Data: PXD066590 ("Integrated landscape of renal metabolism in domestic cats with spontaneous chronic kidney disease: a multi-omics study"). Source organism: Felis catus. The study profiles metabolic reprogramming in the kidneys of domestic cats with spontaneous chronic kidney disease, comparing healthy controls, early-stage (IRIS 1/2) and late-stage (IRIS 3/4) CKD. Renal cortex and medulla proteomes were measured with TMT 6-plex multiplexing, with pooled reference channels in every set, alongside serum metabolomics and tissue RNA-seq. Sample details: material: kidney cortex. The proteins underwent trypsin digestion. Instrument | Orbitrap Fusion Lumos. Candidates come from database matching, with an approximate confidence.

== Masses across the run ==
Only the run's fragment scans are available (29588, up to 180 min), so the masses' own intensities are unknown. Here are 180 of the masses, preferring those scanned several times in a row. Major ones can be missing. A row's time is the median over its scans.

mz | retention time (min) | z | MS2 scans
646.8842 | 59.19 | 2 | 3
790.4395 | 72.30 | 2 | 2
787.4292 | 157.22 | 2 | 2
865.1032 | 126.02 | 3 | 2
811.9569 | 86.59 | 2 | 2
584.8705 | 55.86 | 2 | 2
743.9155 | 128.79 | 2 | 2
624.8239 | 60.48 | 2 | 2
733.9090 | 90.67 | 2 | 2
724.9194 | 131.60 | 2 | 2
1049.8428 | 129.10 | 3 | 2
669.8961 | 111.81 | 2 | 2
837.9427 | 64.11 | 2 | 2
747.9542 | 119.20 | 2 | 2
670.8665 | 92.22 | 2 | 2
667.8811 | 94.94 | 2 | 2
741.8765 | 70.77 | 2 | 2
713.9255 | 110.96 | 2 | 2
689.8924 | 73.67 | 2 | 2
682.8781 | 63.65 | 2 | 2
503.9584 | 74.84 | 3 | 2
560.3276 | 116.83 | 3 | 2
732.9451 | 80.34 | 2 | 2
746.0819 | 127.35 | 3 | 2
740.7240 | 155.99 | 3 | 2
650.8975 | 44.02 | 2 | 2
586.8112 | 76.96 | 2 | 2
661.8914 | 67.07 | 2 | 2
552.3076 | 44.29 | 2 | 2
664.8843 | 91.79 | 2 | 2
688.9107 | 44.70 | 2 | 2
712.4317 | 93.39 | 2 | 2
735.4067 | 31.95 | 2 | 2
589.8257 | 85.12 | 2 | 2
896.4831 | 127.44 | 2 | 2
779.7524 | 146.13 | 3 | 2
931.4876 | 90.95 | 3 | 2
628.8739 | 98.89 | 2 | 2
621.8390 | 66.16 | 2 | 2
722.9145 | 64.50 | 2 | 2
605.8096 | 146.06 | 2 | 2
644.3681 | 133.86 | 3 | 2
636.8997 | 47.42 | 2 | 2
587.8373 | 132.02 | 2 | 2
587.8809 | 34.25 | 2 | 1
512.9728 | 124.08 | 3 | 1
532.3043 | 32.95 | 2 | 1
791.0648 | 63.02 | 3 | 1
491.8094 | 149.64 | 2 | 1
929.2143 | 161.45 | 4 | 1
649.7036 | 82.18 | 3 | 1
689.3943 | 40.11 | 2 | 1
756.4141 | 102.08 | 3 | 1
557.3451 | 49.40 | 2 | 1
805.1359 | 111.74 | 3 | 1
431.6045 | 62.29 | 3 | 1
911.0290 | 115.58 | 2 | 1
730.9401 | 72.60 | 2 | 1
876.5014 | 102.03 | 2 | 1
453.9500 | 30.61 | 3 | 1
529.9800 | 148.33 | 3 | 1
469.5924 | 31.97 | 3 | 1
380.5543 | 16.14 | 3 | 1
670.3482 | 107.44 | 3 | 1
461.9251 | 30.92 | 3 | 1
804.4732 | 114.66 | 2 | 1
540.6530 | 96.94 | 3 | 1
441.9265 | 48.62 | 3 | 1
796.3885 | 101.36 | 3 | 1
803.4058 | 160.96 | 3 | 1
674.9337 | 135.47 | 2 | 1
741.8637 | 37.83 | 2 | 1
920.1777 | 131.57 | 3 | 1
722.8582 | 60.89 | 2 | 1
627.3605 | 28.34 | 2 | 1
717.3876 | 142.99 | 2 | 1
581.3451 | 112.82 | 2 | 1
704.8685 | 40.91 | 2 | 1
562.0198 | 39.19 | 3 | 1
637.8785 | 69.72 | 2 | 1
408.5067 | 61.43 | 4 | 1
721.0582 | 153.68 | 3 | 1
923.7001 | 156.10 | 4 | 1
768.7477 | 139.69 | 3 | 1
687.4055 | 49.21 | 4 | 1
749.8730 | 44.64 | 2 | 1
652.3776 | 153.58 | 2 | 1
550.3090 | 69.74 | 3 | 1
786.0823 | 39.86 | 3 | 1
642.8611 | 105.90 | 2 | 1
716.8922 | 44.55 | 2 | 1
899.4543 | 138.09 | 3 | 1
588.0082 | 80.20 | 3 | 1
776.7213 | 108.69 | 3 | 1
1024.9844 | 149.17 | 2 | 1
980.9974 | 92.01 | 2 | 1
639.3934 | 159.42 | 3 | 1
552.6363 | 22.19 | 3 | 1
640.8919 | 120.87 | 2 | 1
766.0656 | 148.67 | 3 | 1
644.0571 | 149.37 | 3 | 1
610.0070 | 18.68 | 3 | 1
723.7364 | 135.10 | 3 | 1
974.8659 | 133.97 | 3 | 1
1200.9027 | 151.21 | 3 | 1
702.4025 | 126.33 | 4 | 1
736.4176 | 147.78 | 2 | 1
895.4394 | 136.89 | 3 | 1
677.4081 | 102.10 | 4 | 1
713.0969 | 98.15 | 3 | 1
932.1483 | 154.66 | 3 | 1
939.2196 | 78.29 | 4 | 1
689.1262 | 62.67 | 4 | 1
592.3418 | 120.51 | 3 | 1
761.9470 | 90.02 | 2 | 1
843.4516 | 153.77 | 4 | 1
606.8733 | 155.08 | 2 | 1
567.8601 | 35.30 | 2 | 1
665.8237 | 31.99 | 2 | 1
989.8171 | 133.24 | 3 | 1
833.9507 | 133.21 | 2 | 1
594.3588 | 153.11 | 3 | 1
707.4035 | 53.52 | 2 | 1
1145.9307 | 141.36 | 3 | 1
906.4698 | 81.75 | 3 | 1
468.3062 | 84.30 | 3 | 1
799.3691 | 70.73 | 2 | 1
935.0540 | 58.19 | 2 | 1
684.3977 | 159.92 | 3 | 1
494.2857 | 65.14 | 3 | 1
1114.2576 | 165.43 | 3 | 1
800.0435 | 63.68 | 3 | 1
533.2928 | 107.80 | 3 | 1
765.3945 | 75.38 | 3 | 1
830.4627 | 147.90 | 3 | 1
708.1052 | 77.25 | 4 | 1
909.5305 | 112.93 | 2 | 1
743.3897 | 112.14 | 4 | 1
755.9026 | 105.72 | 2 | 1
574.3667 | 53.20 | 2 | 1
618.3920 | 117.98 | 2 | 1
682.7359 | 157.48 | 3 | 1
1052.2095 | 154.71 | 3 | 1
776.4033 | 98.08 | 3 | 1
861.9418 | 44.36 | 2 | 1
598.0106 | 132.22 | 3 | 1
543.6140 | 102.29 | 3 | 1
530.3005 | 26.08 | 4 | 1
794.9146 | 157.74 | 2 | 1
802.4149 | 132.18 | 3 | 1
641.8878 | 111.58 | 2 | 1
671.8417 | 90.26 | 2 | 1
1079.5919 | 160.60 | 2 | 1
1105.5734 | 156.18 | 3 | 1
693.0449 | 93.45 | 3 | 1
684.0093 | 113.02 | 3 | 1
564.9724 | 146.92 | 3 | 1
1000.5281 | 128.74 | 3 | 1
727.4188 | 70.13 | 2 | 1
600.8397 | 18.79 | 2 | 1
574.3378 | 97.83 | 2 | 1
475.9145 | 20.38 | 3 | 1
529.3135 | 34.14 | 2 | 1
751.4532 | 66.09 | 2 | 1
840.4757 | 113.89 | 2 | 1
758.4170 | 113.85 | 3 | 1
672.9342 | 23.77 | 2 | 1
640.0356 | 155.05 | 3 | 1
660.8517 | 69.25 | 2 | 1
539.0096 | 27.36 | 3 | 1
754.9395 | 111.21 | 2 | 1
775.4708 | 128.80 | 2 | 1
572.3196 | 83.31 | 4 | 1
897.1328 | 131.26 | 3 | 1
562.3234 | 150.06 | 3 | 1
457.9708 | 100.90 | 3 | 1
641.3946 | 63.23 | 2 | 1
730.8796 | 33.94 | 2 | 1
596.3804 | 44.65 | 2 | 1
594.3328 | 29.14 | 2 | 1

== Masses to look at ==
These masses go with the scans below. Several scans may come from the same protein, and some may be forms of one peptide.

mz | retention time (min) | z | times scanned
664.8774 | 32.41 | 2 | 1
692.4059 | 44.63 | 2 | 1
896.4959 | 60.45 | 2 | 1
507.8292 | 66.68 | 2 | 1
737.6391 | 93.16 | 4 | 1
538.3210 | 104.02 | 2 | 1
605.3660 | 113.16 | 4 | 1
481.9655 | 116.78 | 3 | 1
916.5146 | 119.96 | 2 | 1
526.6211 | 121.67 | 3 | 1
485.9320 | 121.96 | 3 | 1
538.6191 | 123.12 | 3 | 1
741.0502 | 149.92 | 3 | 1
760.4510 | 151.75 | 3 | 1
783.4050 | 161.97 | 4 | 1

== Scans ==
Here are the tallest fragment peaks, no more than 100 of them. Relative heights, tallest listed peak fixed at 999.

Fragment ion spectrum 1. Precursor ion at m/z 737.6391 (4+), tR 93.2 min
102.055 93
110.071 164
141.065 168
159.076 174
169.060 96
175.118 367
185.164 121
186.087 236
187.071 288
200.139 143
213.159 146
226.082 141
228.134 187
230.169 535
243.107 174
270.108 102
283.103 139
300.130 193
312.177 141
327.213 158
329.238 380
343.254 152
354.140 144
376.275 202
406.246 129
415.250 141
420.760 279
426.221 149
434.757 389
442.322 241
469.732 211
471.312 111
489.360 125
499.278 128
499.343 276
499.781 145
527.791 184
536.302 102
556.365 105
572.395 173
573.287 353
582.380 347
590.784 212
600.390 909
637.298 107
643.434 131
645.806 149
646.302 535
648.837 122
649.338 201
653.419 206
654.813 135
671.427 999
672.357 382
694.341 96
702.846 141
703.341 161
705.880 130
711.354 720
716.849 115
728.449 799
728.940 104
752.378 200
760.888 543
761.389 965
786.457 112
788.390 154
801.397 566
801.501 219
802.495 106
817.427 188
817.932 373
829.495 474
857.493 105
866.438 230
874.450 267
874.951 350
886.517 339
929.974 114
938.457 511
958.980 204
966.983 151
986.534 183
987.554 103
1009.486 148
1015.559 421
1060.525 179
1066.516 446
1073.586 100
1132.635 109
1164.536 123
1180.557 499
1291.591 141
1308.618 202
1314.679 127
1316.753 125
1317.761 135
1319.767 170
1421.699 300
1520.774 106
Annotation: {"immonium E": 102.055, "immonium H": 110.071, "internal-GT-H2O": 141.065, "internal-GT": 159.076, "internal-GE-H2O": 169.060, "y1": 175.118, "internal-IV-CO": 185.164, "internal-GQ": 186.087, "internal-GE": 187.071, "internal-NI-CO": 200.139, "internal-IV": 213.159, "internal-NI": 228.134, "whole tag": 230.169, "internal-QN": 243.107, "internal-GQN": 300.130, "y2": 312.177, "b1": 329.238, "y3": 426.221, "b2": 442.322, "y7^2+": 469.732, "b3": 499.343, "a4": 572.395, "y4": 573.287, "b4-H2O": 582.380, "y10^2+": 590.784, "b4": 600.390, "a5": 643.434, "y11-H2O^2+": 645.806, "y11-NH3^2+": 646.302, "b5-H2O": 653.419, "y11^2+": 654.813, "b5": 671.427, "y5": 672.357, "y12-NH3^2+": 702.846, "y12^2+": 711.354, "b6": 728.449, "y13-NH3^2+": 752.378, "y13^2+": 760.888, "y13^2+ isotope": 761.389, "y6": 801.397, "a7": 801.501, "y14^2+": 817.427, "b7": 829.495, "y15^2+": 874.450, "y15^2+ isotope": 874.951, "b8": 886.517, "y16-NH3^2+": 929.974, "y7": 938.457, "y17^2+": 966.983, "y8": 1009.486, "b9": 1015.559, "y9": 1066.516, "y10": 1180.557, "y11-NH3": 1291.591, "y11": 1308.618, "b12": 1314.679, "y12": 1421.699, "y13": 1520.774}
Leading candidate: [TMT6plex]-VLGTAGTGEGQNIVLQNGAHEVFNHR
How sure: almost certain

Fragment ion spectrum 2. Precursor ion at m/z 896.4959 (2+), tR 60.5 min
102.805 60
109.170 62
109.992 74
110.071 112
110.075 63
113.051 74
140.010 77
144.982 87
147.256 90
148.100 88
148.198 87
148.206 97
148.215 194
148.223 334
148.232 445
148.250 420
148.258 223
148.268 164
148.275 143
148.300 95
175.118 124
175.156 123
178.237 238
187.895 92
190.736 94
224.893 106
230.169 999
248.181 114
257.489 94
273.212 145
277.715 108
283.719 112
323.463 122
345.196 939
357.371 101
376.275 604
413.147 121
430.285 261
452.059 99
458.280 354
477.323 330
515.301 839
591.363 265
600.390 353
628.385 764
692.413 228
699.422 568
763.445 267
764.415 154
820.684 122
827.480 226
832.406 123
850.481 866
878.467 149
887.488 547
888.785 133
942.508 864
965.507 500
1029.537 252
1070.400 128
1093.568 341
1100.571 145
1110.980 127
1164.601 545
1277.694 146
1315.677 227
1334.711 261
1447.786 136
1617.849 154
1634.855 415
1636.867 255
Annotation: {"whole tag": 230.169, "b1": 345.196, "y1": 376.275, "a2": 430.285, "b2": 458.280, "y2": 477.323, "b3": 515.301, "y3": 591.363, "a4": 600.390, "b4": 628.385, "y4": 692.413, "b5": 699.422, "y5": 763.445, "b6": 827.480, "y6": 850.481, "precursor-H2O^2+": 887.488, "b7": 942.508, "y7": 965.507, "b8": 1029.537, "y8": 1093.568, "b9": 1100.571, "y9": 1164.601, "y10": 1277.694, "b11": 1315.677, "y11": 1334.711, "y12": 1447.786}
Leading candidate: [TMT6plex]-DLGLAQDSATNTK[TMT6plex]
How sure: almost certain

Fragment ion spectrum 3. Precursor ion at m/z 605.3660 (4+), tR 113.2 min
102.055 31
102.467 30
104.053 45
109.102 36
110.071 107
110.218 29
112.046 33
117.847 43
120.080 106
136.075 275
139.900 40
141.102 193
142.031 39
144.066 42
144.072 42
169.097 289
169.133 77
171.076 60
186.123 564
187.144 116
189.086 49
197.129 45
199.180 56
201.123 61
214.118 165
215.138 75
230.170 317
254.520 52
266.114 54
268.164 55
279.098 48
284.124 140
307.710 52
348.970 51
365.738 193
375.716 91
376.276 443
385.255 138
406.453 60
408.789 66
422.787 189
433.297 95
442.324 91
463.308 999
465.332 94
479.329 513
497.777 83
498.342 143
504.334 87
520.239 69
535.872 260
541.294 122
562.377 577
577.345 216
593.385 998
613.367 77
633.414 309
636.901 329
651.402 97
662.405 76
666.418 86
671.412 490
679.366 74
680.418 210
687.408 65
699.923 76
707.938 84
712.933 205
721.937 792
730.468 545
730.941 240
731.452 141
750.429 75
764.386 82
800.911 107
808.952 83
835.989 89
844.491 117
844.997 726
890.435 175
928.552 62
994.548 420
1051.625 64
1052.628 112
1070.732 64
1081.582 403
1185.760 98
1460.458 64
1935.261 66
Annotation: {"internal-PA-CO": 141.102, "internal-PA": 169.097, "internal-ST-H2O": 171.076, "internal-TI-CO": 187.144, "internal-ST": 189.086, "internal-TI-H2O": 197.129, "internal-SL": 201.123, "internal-TI": 215.138, "whole tag": 230.170, "internal-PAV": 268.164, "internal-DPA": 284.124, "y5^2+": 365.738, "y1": 376.276, "b4^2+": 422.787, "y2": 463.308, "b5^2+": 479.329, "b6^2+": 535.872, "y3": 562.377, "b7^2+": 593.385, "y4": 633.414, "b8^2+": 636.901, "b9-H2O^2+": 671.412, "b9^2+": 680.418, "b10-H2O^2+": 721.937, "y5": 730.468, "b10^2+": 730.941, "b12-H2O^2+": 835.989, "y14^2+": 844.491, "b12^2+": 844.997, "b6": 1070.732, "b7": 1185.760}
Leading candidate: [TMT6plex]-K[TMT6plex]GSLLIDSSTIDPAVSK[TMT6plex]
How sure: almost certain

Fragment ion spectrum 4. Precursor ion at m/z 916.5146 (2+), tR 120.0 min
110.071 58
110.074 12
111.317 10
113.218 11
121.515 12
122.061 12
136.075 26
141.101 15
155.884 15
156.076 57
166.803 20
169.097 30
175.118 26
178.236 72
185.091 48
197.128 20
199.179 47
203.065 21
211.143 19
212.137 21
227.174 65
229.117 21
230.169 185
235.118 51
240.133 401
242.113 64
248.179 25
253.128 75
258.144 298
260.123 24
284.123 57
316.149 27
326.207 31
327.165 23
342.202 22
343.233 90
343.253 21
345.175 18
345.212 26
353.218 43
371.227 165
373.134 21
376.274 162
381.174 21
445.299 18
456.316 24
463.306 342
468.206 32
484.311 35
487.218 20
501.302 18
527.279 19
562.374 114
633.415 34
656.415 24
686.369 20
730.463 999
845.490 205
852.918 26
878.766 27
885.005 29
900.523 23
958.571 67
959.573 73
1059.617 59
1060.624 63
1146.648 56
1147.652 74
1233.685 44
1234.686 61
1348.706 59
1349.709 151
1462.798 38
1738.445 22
Relative to scan 3, the neutral mass is about 586.42 Da lighter. The peaks in common include that scan's y1, y2, y3, y4 and y5. Moved by the same mass: scan 3's b6 to 484.311 (b5 here).
Annotation: {"internal-PA-CO": 141.101, "internal-PA": 169.097, "internal-LL-CO": 199.179, "internal-DS": 203.065, "internal-LL": 227.174, "internal-ID": 229.117, "whole tag": 230.169, "b3-H2O": 240.133, "b3": 258.144, "internal-DPA": 284.123, "internal-IDS": 316.149, "internal-LID": 342.202, "a4": 343.233, "b4-H2O": 353.218, "b4": 371.227, "y1": 376.274, "y2-H2O": 445.299, "a5": 456.316, "y2": 463.306, "b5": 484.311, "y3": 562.374, "y4": 633.415, "b7": 686.369, "y5": 730.463, "y6": 845.490, "y7": 958.571, "y7 isotope": 959.573, "y8": 1059.617, "y8 isotope": 1060.624, "y9": 1146.648, "y9 isotope": 1147.652, "y10": 1233.685, "y10 isotope": 1234.686, "y11": 1348.706}
Leading candidate: GSLLIDSSTIDPAVSK[TMT6plex]
How sure: almost certain

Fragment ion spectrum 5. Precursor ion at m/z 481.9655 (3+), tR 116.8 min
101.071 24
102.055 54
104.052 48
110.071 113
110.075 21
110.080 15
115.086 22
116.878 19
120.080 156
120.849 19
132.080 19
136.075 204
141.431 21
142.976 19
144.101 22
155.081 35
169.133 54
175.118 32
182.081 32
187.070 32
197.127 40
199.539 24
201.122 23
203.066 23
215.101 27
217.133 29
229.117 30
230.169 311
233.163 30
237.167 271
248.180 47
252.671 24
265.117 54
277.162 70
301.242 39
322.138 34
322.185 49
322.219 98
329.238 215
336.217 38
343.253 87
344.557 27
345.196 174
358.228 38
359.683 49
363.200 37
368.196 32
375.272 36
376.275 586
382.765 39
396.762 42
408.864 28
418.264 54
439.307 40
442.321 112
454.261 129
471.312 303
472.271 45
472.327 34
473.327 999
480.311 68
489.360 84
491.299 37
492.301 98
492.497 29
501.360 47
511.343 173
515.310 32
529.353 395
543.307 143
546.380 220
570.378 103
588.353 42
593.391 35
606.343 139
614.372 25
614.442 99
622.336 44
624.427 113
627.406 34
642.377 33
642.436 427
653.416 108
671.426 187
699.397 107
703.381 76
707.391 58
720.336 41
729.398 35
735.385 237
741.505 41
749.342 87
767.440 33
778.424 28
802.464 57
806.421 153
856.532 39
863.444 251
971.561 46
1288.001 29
Annotation: {"whole tag": 230.169, "y2^2+": 237.167, "a1": 301.242, "b1": 329.238, "y1": 376.275, "b2": 442.321, "y2": 473.327, "a3": 501.360, "b3-H2O": 511.343, "b3": 529.353, "y3": 588.353, "a4": 614.442, "b4-H2O": 624.427, "b4": 642.436, "y4": 703.381, "b5": 741.505, "b6": 856.532, "b7": 971.561}
Leading candidate: [TMT6plex]-VLSLVDDPK[TMT6plex]
How sure: almost certain

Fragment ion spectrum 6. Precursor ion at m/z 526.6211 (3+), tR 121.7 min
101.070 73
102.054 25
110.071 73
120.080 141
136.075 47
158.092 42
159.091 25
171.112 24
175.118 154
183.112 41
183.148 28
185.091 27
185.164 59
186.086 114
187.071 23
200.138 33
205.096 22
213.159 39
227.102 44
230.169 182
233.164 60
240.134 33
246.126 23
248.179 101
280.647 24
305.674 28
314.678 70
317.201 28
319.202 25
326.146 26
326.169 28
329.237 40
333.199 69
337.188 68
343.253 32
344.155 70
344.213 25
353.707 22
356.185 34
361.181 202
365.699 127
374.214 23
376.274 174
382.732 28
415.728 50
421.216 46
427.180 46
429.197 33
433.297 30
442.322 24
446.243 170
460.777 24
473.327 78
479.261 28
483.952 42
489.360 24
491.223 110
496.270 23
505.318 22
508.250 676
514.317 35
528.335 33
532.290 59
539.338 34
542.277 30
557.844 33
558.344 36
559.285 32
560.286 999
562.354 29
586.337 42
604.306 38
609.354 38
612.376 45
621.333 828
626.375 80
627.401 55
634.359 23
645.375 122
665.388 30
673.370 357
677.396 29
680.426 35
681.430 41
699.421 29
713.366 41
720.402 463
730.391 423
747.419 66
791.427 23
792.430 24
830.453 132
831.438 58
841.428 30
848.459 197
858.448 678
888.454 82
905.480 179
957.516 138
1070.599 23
Annotation: {"immonium Q": 101.070, "immonium E": 102.054, "immonium F": 120.080, "y1-NH3": 158.092, "internal-LG": 171.112, "y1": 175.118, "internal-VL-CO": 185.164, "internal-GQ": 186.086, "internal-GE": 187.071, "internal-FG": 205.096, "internal-VL": 213.159, "whole tag": 230.169, "b1": 317.201, "y3-NH3": 344.155, "y3": 361.181, "y7-H2O^2+": 415.728, "b2": 446.243, "y4-NH3": 491.223, "y4": 508.250, "a3": 532.290, "b3-H2O": 542.277, "b3": 560.286, "y5-NH3": 604.306, "y5": 621.333, "a4": 645.375, "b4": 673.370, "b5-NH3": 713.366, "y6": 720.402, "b5": 730.391, "y7-H2O": 830.453, "y7-NH3": 831.438, "b6-NH3": 841.428, "y7": 848.459, "b6": 858.448, "y8-NH3": 888.454, "y8": 905.480, "b7": 957.516, "b8": 1070.599}
Leading candidate: [TMT6plex]-SENLGQVLFGER
How sure: almost certain

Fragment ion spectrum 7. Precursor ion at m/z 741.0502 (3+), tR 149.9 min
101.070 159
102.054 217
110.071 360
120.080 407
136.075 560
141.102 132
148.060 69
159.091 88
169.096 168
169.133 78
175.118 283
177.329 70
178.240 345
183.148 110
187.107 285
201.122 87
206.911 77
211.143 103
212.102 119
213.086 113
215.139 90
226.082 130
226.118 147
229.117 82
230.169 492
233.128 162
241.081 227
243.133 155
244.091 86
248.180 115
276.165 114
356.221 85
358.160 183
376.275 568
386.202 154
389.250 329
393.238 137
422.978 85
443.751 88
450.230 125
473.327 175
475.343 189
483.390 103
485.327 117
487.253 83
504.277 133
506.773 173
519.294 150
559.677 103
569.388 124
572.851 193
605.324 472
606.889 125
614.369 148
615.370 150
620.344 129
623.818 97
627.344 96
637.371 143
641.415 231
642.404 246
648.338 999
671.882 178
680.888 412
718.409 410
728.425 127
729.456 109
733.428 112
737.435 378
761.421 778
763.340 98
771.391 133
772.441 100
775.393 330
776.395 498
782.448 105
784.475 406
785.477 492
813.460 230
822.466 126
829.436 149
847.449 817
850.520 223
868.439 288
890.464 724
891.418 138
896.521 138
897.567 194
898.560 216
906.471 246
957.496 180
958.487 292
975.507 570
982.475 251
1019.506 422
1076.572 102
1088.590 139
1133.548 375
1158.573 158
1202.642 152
Annotation: {"immonium Q": 101.070, "immonium E": 102.054, "y1": 175.118, "whole tag": 230.169, "y2": 276.165, "y3": 389.250, "y4-NH3": 487.253, "y4": 504.277, "b3": 519.294, "y5": 605.324, "a4": 620.344, "b4": 648.338, "y6": 718.409, "a5": 733.428, "b5": 761.421, "y7-H2O": 829.436, "y7": 847.449, "b6": 890.464, "y8-H2O": 957.496, "y8-NH3": 958.487, "y8": 975.507, "b7": 1019.506, "y9": 1088.590, "b8": 1133.548, "y10": 1202.642}
Leading candidate: [TMT6plex]-STTELEENLQELTDLTR
How sure: almost certain

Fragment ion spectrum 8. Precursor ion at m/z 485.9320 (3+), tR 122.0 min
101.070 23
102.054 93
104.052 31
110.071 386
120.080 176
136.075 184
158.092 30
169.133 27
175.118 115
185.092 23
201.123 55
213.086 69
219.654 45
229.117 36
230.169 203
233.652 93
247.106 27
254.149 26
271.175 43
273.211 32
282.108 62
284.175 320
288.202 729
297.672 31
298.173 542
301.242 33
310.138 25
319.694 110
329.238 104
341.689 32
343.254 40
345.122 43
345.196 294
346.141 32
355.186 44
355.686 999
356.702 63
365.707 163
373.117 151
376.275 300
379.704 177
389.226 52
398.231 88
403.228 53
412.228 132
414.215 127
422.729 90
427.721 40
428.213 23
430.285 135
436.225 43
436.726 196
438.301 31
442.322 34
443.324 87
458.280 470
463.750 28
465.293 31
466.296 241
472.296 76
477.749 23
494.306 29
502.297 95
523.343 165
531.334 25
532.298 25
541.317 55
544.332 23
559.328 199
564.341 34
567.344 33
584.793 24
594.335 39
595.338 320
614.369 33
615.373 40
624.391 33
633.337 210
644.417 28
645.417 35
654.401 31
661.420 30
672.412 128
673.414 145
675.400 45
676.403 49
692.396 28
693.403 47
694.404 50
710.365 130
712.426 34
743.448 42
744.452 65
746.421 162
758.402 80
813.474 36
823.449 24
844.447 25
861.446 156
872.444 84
Annotation: {"immonium M": 104.052, "immonium H": 110.071, "y1-NH3": 158.092, "y1": 175.118, "internal-DL-CO": 201.123, "internal-DL": 229.117, "whole tag": 230.169, "y2-NH3": 271.175, "y2": 288.202, "b3^2+": 298.173, "b1": 345.196, "internal-MVD": 346.141, "b4^2+": 355.686, "y3": 403.228, "b5^2+": 412.228, "a2": 430.285, "b2": 458.280, "b6^2+": 477.749, "y4": 502.297, "a3": 567.344, "b8^2+": 584.793, "b3": 595.338, "y5": 633.337, "b4": 710.365, "y6": 746.421, "b5": 823.449, "y7": 861.446}
Leading candidate: [TMT6plex]-DLHDLMVDLR
How sure: almost certain

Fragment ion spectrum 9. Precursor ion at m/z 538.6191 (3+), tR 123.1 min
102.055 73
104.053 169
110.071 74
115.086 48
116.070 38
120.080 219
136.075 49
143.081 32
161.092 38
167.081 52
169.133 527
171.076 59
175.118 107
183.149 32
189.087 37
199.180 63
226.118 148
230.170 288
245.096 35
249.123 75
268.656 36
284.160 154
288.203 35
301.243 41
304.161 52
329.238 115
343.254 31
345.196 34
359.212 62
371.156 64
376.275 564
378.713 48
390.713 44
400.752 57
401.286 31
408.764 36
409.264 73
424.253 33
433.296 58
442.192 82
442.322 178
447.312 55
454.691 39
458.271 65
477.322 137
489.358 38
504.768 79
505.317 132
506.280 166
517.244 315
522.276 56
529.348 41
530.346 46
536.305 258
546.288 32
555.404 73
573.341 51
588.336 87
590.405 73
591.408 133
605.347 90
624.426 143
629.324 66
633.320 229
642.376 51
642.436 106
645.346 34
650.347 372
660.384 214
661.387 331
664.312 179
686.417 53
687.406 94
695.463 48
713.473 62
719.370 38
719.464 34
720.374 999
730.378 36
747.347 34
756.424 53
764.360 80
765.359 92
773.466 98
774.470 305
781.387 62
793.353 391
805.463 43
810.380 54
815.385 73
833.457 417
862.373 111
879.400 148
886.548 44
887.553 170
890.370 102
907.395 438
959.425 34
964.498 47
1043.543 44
Annotation: {"immonium E": 102.055, "immonium M": 104.053, "immonium F": 120.080, "whole tag": 230.170, "y2^2+": 268.656, "b1": 359.212, "y1": 376.275, "b2": 506.280, "y2": 536.305, "b3": 605.347, "y3-NH3": 633.320, "y3": 650.347, "b4": 720.374, "y4-NH3": 764.360, "y4": 781.387, "a5": 805.463, "b5": 833.457, "b6": 964.498}
Leading candidate: [TMT6plex]-EFVDLMNC[Carbamidomethyl]K[TMT6plex]
How sure: almost certain
Looks chimeric with: [TMT6plex]-IMNVIGEPIDER (3+), giving y1 175.118, y2 304.161, b3 588.336, y5 629.324, b4 687.406, y7 815.385

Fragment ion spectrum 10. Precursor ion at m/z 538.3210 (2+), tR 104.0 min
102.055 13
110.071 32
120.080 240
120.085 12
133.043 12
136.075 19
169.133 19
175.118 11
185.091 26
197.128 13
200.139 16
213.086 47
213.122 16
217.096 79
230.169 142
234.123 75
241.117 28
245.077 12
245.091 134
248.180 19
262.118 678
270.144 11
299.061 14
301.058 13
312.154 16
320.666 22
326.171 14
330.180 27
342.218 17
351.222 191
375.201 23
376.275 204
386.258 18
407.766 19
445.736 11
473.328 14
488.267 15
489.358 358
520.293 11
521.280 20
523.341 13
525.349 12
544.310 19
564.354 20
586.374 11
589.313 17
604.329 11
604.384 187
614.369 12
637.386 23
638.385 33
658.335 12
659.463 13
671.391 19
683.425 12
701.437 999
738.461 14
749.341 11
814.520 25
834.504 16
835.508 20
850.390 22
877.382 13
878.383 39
Annotation: {"immonium F": 120.080, "internal-PD-CO": 185.091, "internal-PD": 213.086, "whole tag": 230.169, "a2": 234.123, "b2-NH3": 245.091, "b2": 262.118, "internal-IPD": 326.171, "y4-H2O^2+": 342.218, "y4^2+": 351.222, "b3": 375.201, "y1": 376.275, "y5^2+": 407.766, "y2": 489.358, "y3-H2O": 586.374, "y3": 604.384, "y4-H2O": 683.425, "y4": 701.437, "y5": 814.520}
Leading candidate: FNIPDLK[TMT6plex]
How sure: highly likely

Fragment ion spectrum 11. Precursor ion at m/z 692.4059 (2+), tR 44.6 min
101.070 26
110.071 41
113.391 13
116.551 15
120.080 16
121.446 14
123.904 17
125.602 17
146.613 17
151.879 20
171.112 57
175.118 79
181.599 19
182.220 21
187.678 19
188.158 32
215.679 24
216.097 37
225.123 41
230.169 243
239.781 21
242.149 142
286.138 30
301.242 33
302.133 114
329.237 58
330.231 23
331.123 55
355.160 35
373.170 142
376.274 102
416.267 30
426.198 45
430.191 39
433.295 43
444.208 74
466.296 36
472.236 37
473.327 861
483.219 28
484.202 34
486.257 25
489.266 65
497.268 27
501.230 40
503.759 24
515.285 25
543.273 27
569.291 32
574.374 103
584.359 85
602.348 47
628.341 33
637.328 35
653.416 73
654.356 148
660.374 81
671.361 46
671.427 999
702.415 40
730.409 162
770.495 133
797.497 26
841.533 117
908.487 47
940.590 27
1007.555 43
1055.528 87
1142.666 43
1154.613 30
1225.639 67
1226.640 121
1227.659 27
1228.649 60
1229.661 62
Annotation: {"immonium Q": 101.070, "internal-VA": 171.112, "internal-QS": 216.097, "b2-NH3": 225.123, "whole tag": 230.169, "b2": 242.149, "internal-DVA": 286.138, "internal-SDV": 302.133, "internal-QSD": 331.123, "internal-SDVA": 373.170, "y1": 376.274, "b4-H2O": 426.198, "internal-QSDV": 430.191, "b4": 444.208, "y2": 473.327, "a5": 515.285, "b5": 543.273, "y3": 574.374, "y4-H2O": 653.416, "y4": 671.427, "y5": 770.495, "y6": 841.533, "y9": 1142.666}
Leading candidate: LQSDVAVPTPK[TMT6plex]
How sure: almost certain

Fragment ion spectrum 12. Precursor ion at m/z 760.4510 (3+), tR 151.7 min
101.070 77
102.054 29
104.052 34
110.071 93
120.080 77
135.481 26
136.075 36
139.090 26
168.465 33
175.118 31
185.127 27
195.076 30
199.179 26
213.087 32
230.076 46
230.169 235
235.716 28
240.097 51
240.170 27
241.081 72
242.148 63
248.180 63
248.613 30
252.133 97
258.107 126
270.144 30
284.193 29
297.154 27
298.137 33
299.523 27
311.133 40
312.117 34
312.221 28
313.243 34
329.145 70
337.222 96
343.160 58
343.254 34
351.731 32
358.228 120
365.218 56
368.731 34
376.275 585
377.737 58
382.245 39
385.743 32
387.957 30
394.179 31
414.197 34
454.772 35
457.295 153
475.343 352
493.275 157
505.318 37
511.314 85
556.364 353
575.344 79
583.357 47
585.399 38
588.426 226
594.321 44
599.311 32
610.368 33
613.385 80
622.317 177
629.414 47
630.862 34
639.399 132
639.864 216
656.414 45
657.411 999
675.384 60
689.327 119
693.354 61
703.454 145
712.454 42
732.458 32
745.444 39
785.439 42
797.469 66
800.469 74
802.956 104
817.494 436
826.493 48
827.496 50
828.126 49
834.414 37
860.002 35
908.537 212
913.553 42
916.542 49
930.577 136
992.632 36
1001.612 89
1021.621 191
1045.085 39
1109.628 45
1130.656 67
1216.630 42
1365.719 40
Annotation: {"immonium Q": 101.070, "immonium E": 102.054, "internal-AI": 185.127, "internal-ND": 230.076, "whole tag": 230.169, "internal-QE-H2O": 240.097, "internal-LQ": 242.148, "internal-PPG": 252.133, "internal-QE": 258.107, "internal-QEA-H2O": 311.133, "internal-QEA": 329.145, "internal-IND": 343.160, "b1": 358.228, "internal-PPGL": 365.218, "y1": 376.275, "internal-AIND": 414.197, "b2": 457.295, "y2": 475.343, "internal-PPGLQ": 493.275, "b3": 556.364, "y3": 588.426, "internal-PPGLQE": 622.317, "a4": 629.414, "b4-H2O": 639.399, "b4": 657.411, "y4": 703.454, "y5-NH3": 800.469, "y13-H2O^2+": 802.956, "y5": 817.494, "b7": 908.537, "y6-NH3": 913.553, "y6": 930.577, "y7": 1001.612, "b8": 1021.621, "y8": 1130.656}
Leading candidate: [TMT6plex]-QVVTPPGLQEAINDLVK[TMT6plex]
How sure: almost certain

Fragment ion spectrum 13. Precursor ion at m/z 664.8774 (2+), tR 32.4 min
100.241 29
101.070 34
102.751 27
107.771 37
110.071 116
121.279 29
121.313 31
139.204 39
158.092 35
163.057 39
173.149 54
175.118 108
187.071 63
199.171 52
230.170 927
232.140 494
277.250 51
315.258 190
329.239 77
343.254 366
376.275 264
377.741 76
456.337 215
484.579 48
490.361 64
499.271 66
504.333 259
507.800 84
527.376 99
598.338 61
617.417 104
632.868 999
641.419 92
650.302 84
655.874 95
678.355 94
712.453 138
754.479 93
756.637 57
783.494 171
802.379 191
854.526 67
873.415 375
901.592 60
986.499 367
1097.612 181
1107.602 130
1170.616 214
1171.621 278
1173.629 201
Annotation: {"immonium Q": 101.070, "y1-NH3": 158.092, "y1": 175.118, "whole tag": 230.170, "y2": 232.140, "a1": 315.258, "b1": 343.254, "b2": 456.337, "b3": 527.376, "b5": 641.419, "precursor-H2O^2+": 655.874, "b6": 712.453, "b7": 783.494, "y9": 802.379, "b8": 854.526, "y10": 873.415, "y11": 986.499, "b10": 1097.612}
Leading candidate: [TMT6plex]-IIAGGAAAQDGR
How sure: almost certain

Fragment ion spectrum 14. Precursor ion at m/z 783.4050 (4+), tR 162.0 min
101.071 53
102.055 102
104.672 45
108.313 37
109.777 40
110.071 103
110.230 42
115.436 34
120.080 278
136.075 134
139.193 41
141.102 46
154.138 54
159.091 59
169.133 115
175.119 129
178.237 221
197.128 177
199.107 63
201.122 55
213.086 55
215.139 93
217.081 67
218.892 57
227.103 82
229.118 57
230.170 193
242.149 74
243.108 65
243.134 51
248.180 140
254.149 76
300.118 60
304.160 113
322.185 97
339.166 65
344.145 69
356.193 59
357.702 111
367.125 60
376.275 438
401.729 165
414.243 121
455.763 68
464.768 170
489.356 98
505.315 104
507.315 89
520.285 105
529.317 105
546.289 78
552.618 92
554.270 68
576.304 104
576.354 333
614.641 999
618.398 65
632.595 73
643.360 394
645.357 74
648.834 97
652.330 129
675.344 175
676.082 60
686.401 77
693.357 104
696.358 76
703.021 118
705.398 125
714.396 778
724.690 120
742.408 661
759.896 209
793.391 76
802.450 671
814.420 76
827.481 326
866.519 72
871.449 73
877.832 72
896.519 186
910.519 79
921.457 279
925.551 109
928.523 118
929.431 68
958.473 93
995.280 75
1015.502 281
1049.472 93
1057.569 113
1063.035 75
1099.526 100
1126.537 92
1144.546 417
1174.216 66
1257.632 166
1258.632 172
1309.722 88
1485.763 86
Annotation: {"immonium Q": 101.071, "immonium E": 102.055, "y1": 175.119, "whole tag": 230.170, "y2": 304.160, "b3": 529.317, "y4": 546.289, "b4": 643.360, "y5": 645.357, "a5": 686.401, "b5": 714.396, "y6": 742.408, "b6": 827.481, "y7": 871.449, "b7-H2O": 910.519, "b7": 928.523, "y8": 958.473, "y9": 1015.502, "b8": 1057.569, "y10-H2O": 1126.537, "y10": 1144.546, "y11": 1257.632, "y11 isotope": 1258.632}
Leading candidate: [TMT6plex]-ADLNAITESSTALQN[Deamidated]LIEGSEPVLEER isolated at M+1
How sure: more likely than not
Also possible: [TMT6plex]-ADLNAITESSTALQ[Deamidated]NLIEGSEPVLEER isolated at M+1 [less likely]

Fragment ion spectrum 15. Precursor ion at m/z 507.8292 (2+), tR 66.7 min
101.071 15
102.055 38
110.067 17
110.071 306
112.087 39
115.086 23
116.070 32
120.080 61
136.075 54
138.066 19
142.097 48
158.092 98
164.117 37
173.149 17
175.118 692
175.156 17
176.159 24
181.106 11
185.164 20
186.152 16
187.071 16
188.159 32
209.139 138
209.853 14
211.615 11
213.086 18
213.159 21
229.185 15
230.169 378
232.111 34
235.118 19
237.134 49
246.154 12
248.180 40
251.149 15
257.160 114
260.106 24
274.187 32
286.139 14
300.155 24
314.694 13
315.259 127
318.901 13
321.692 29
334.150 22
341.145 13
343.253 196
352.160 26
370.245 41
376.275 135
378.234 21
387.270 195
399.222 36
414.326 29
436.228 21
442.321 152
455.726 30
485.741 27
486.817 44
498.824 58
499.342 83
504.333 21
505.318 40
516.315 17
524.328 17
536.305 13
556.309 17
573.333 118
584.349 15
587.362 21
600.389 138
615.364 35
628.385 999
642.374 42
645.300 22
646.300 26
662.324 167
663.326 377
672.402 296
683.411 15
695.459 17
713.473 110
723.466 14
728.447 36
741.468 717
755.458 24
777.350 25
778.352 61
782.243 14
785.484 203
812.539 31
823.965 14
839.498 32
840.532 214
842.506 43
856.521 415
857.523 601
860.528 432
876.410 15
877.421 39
Annotation: {"immonium E": 102.055, "immonium R-NH3": 112.087, "y1-NH3": 158.092, "y1": 175.118, "internal-IV-CO": 185.164, "internal-GE": 187.071, "internal-IV": 213.159, "whole tag": 230.169, "y2-NH3": 257.160, "y2": 274.187, "internal-VGE": 286.139, "internal-GEI": 300.155, "a1": 315.259, "b1": 343.253, "y3-NH3": 370.245, "y3": 387.270, "internal-VGEI": 399.222, "a2": 414.326, "b2": 442.321, "precursor-H2O^2+": 498.824, "b3": 499.342, "y4": 516.315, "y5-NH3": 556.309, "y5": 573.333, "a4": 600.389, "b4": 628.385, "y6": 672.402, "a5": 713.473, "b5": 741.468, "a6": 812.539, "b6": 840.532}
Leading candidate: [TMT6plex]-LVGEIVR
How sure: highly likely

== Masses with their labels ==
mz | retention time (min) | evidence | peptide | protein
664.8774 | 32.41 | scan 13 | [TMT6plex]-IIAGGAAAQDGR | DLG1
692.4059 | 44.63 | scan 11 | LQSDVAVPTPK[TMT6plex] | CRYZ
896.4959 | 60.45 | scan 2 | [TMT6plex]-DLGLAQDSATNTK[TMT6plex] | HIBADH
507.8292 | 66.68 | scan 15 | [TMT6plex]-LVGEIVR | nucleoside-diphosphate kinase (A0ABI7WED9)
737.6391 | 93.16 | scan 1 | [TMT6plex]-VLGTAGTGEGQNIVLQNGAHEVFNHR | CRYZ
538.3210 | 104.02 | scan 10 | FNIPDLK[TMT6plex] | ATP6V1C1
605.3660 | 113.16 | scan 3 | [TMT6plex]-K[TMT6plex]GSLLIDSSTIDPAVSK[TMT6plex] | HIBADH
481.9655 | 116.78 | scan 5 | [TMT6plex]-VLSLVDDPK[TMT6plex] | MRPL37
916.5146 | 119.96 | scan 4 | GSLLIDSSTIDPAVSK[TMT6plex] | HIBADH
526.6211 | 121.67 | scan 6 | [TMT6plex]-SENLGQVLFGER | TM9SF2
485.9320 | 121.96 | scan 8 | [TMT6plex]-DLHDLMVDLR | CCDC51
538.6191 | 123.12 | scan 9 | [TMT6plex]-EFVDLMNC[Carbamidomethyl]K[TMT6plex] | BBOX1
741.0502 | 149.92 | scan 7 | [TMT6plex]-STTELEENLQELTDLTR | UTRN
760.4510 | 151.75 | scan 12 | [TMT6plex]-QVVTPPGLQEAINDLVK[TMT6plex] | PGM3
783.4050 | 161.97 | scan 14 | [TMT6plex]-ADLNAITESSTALQN[Deamidated]LIEGSEPVLEER isolated at M+1 (uncertain) | UTRN

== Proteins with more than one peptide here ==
- Scans 1 and 11: 2 peptides of Enoyl reductase (ER) domain-containing protein (CRYZ, A0ABI7XTE9). These scans cover residues 45-55 and 197-222 of its 351 residues.
- Scans 2, 3 and 4: 3 peptides of 3-hydroxyisobutyrate dehydrogenase (HIBADH, A0ABI7XB76). These scans cover residues 125-141 and 285-297 of its 336 residues.
- Scans 7 and 14: 2 peptides of Utrophin (UTRN, A0ABI7X2K6). These scans cover residues 1602-1628 and 2115-2131 of its 3436 residues.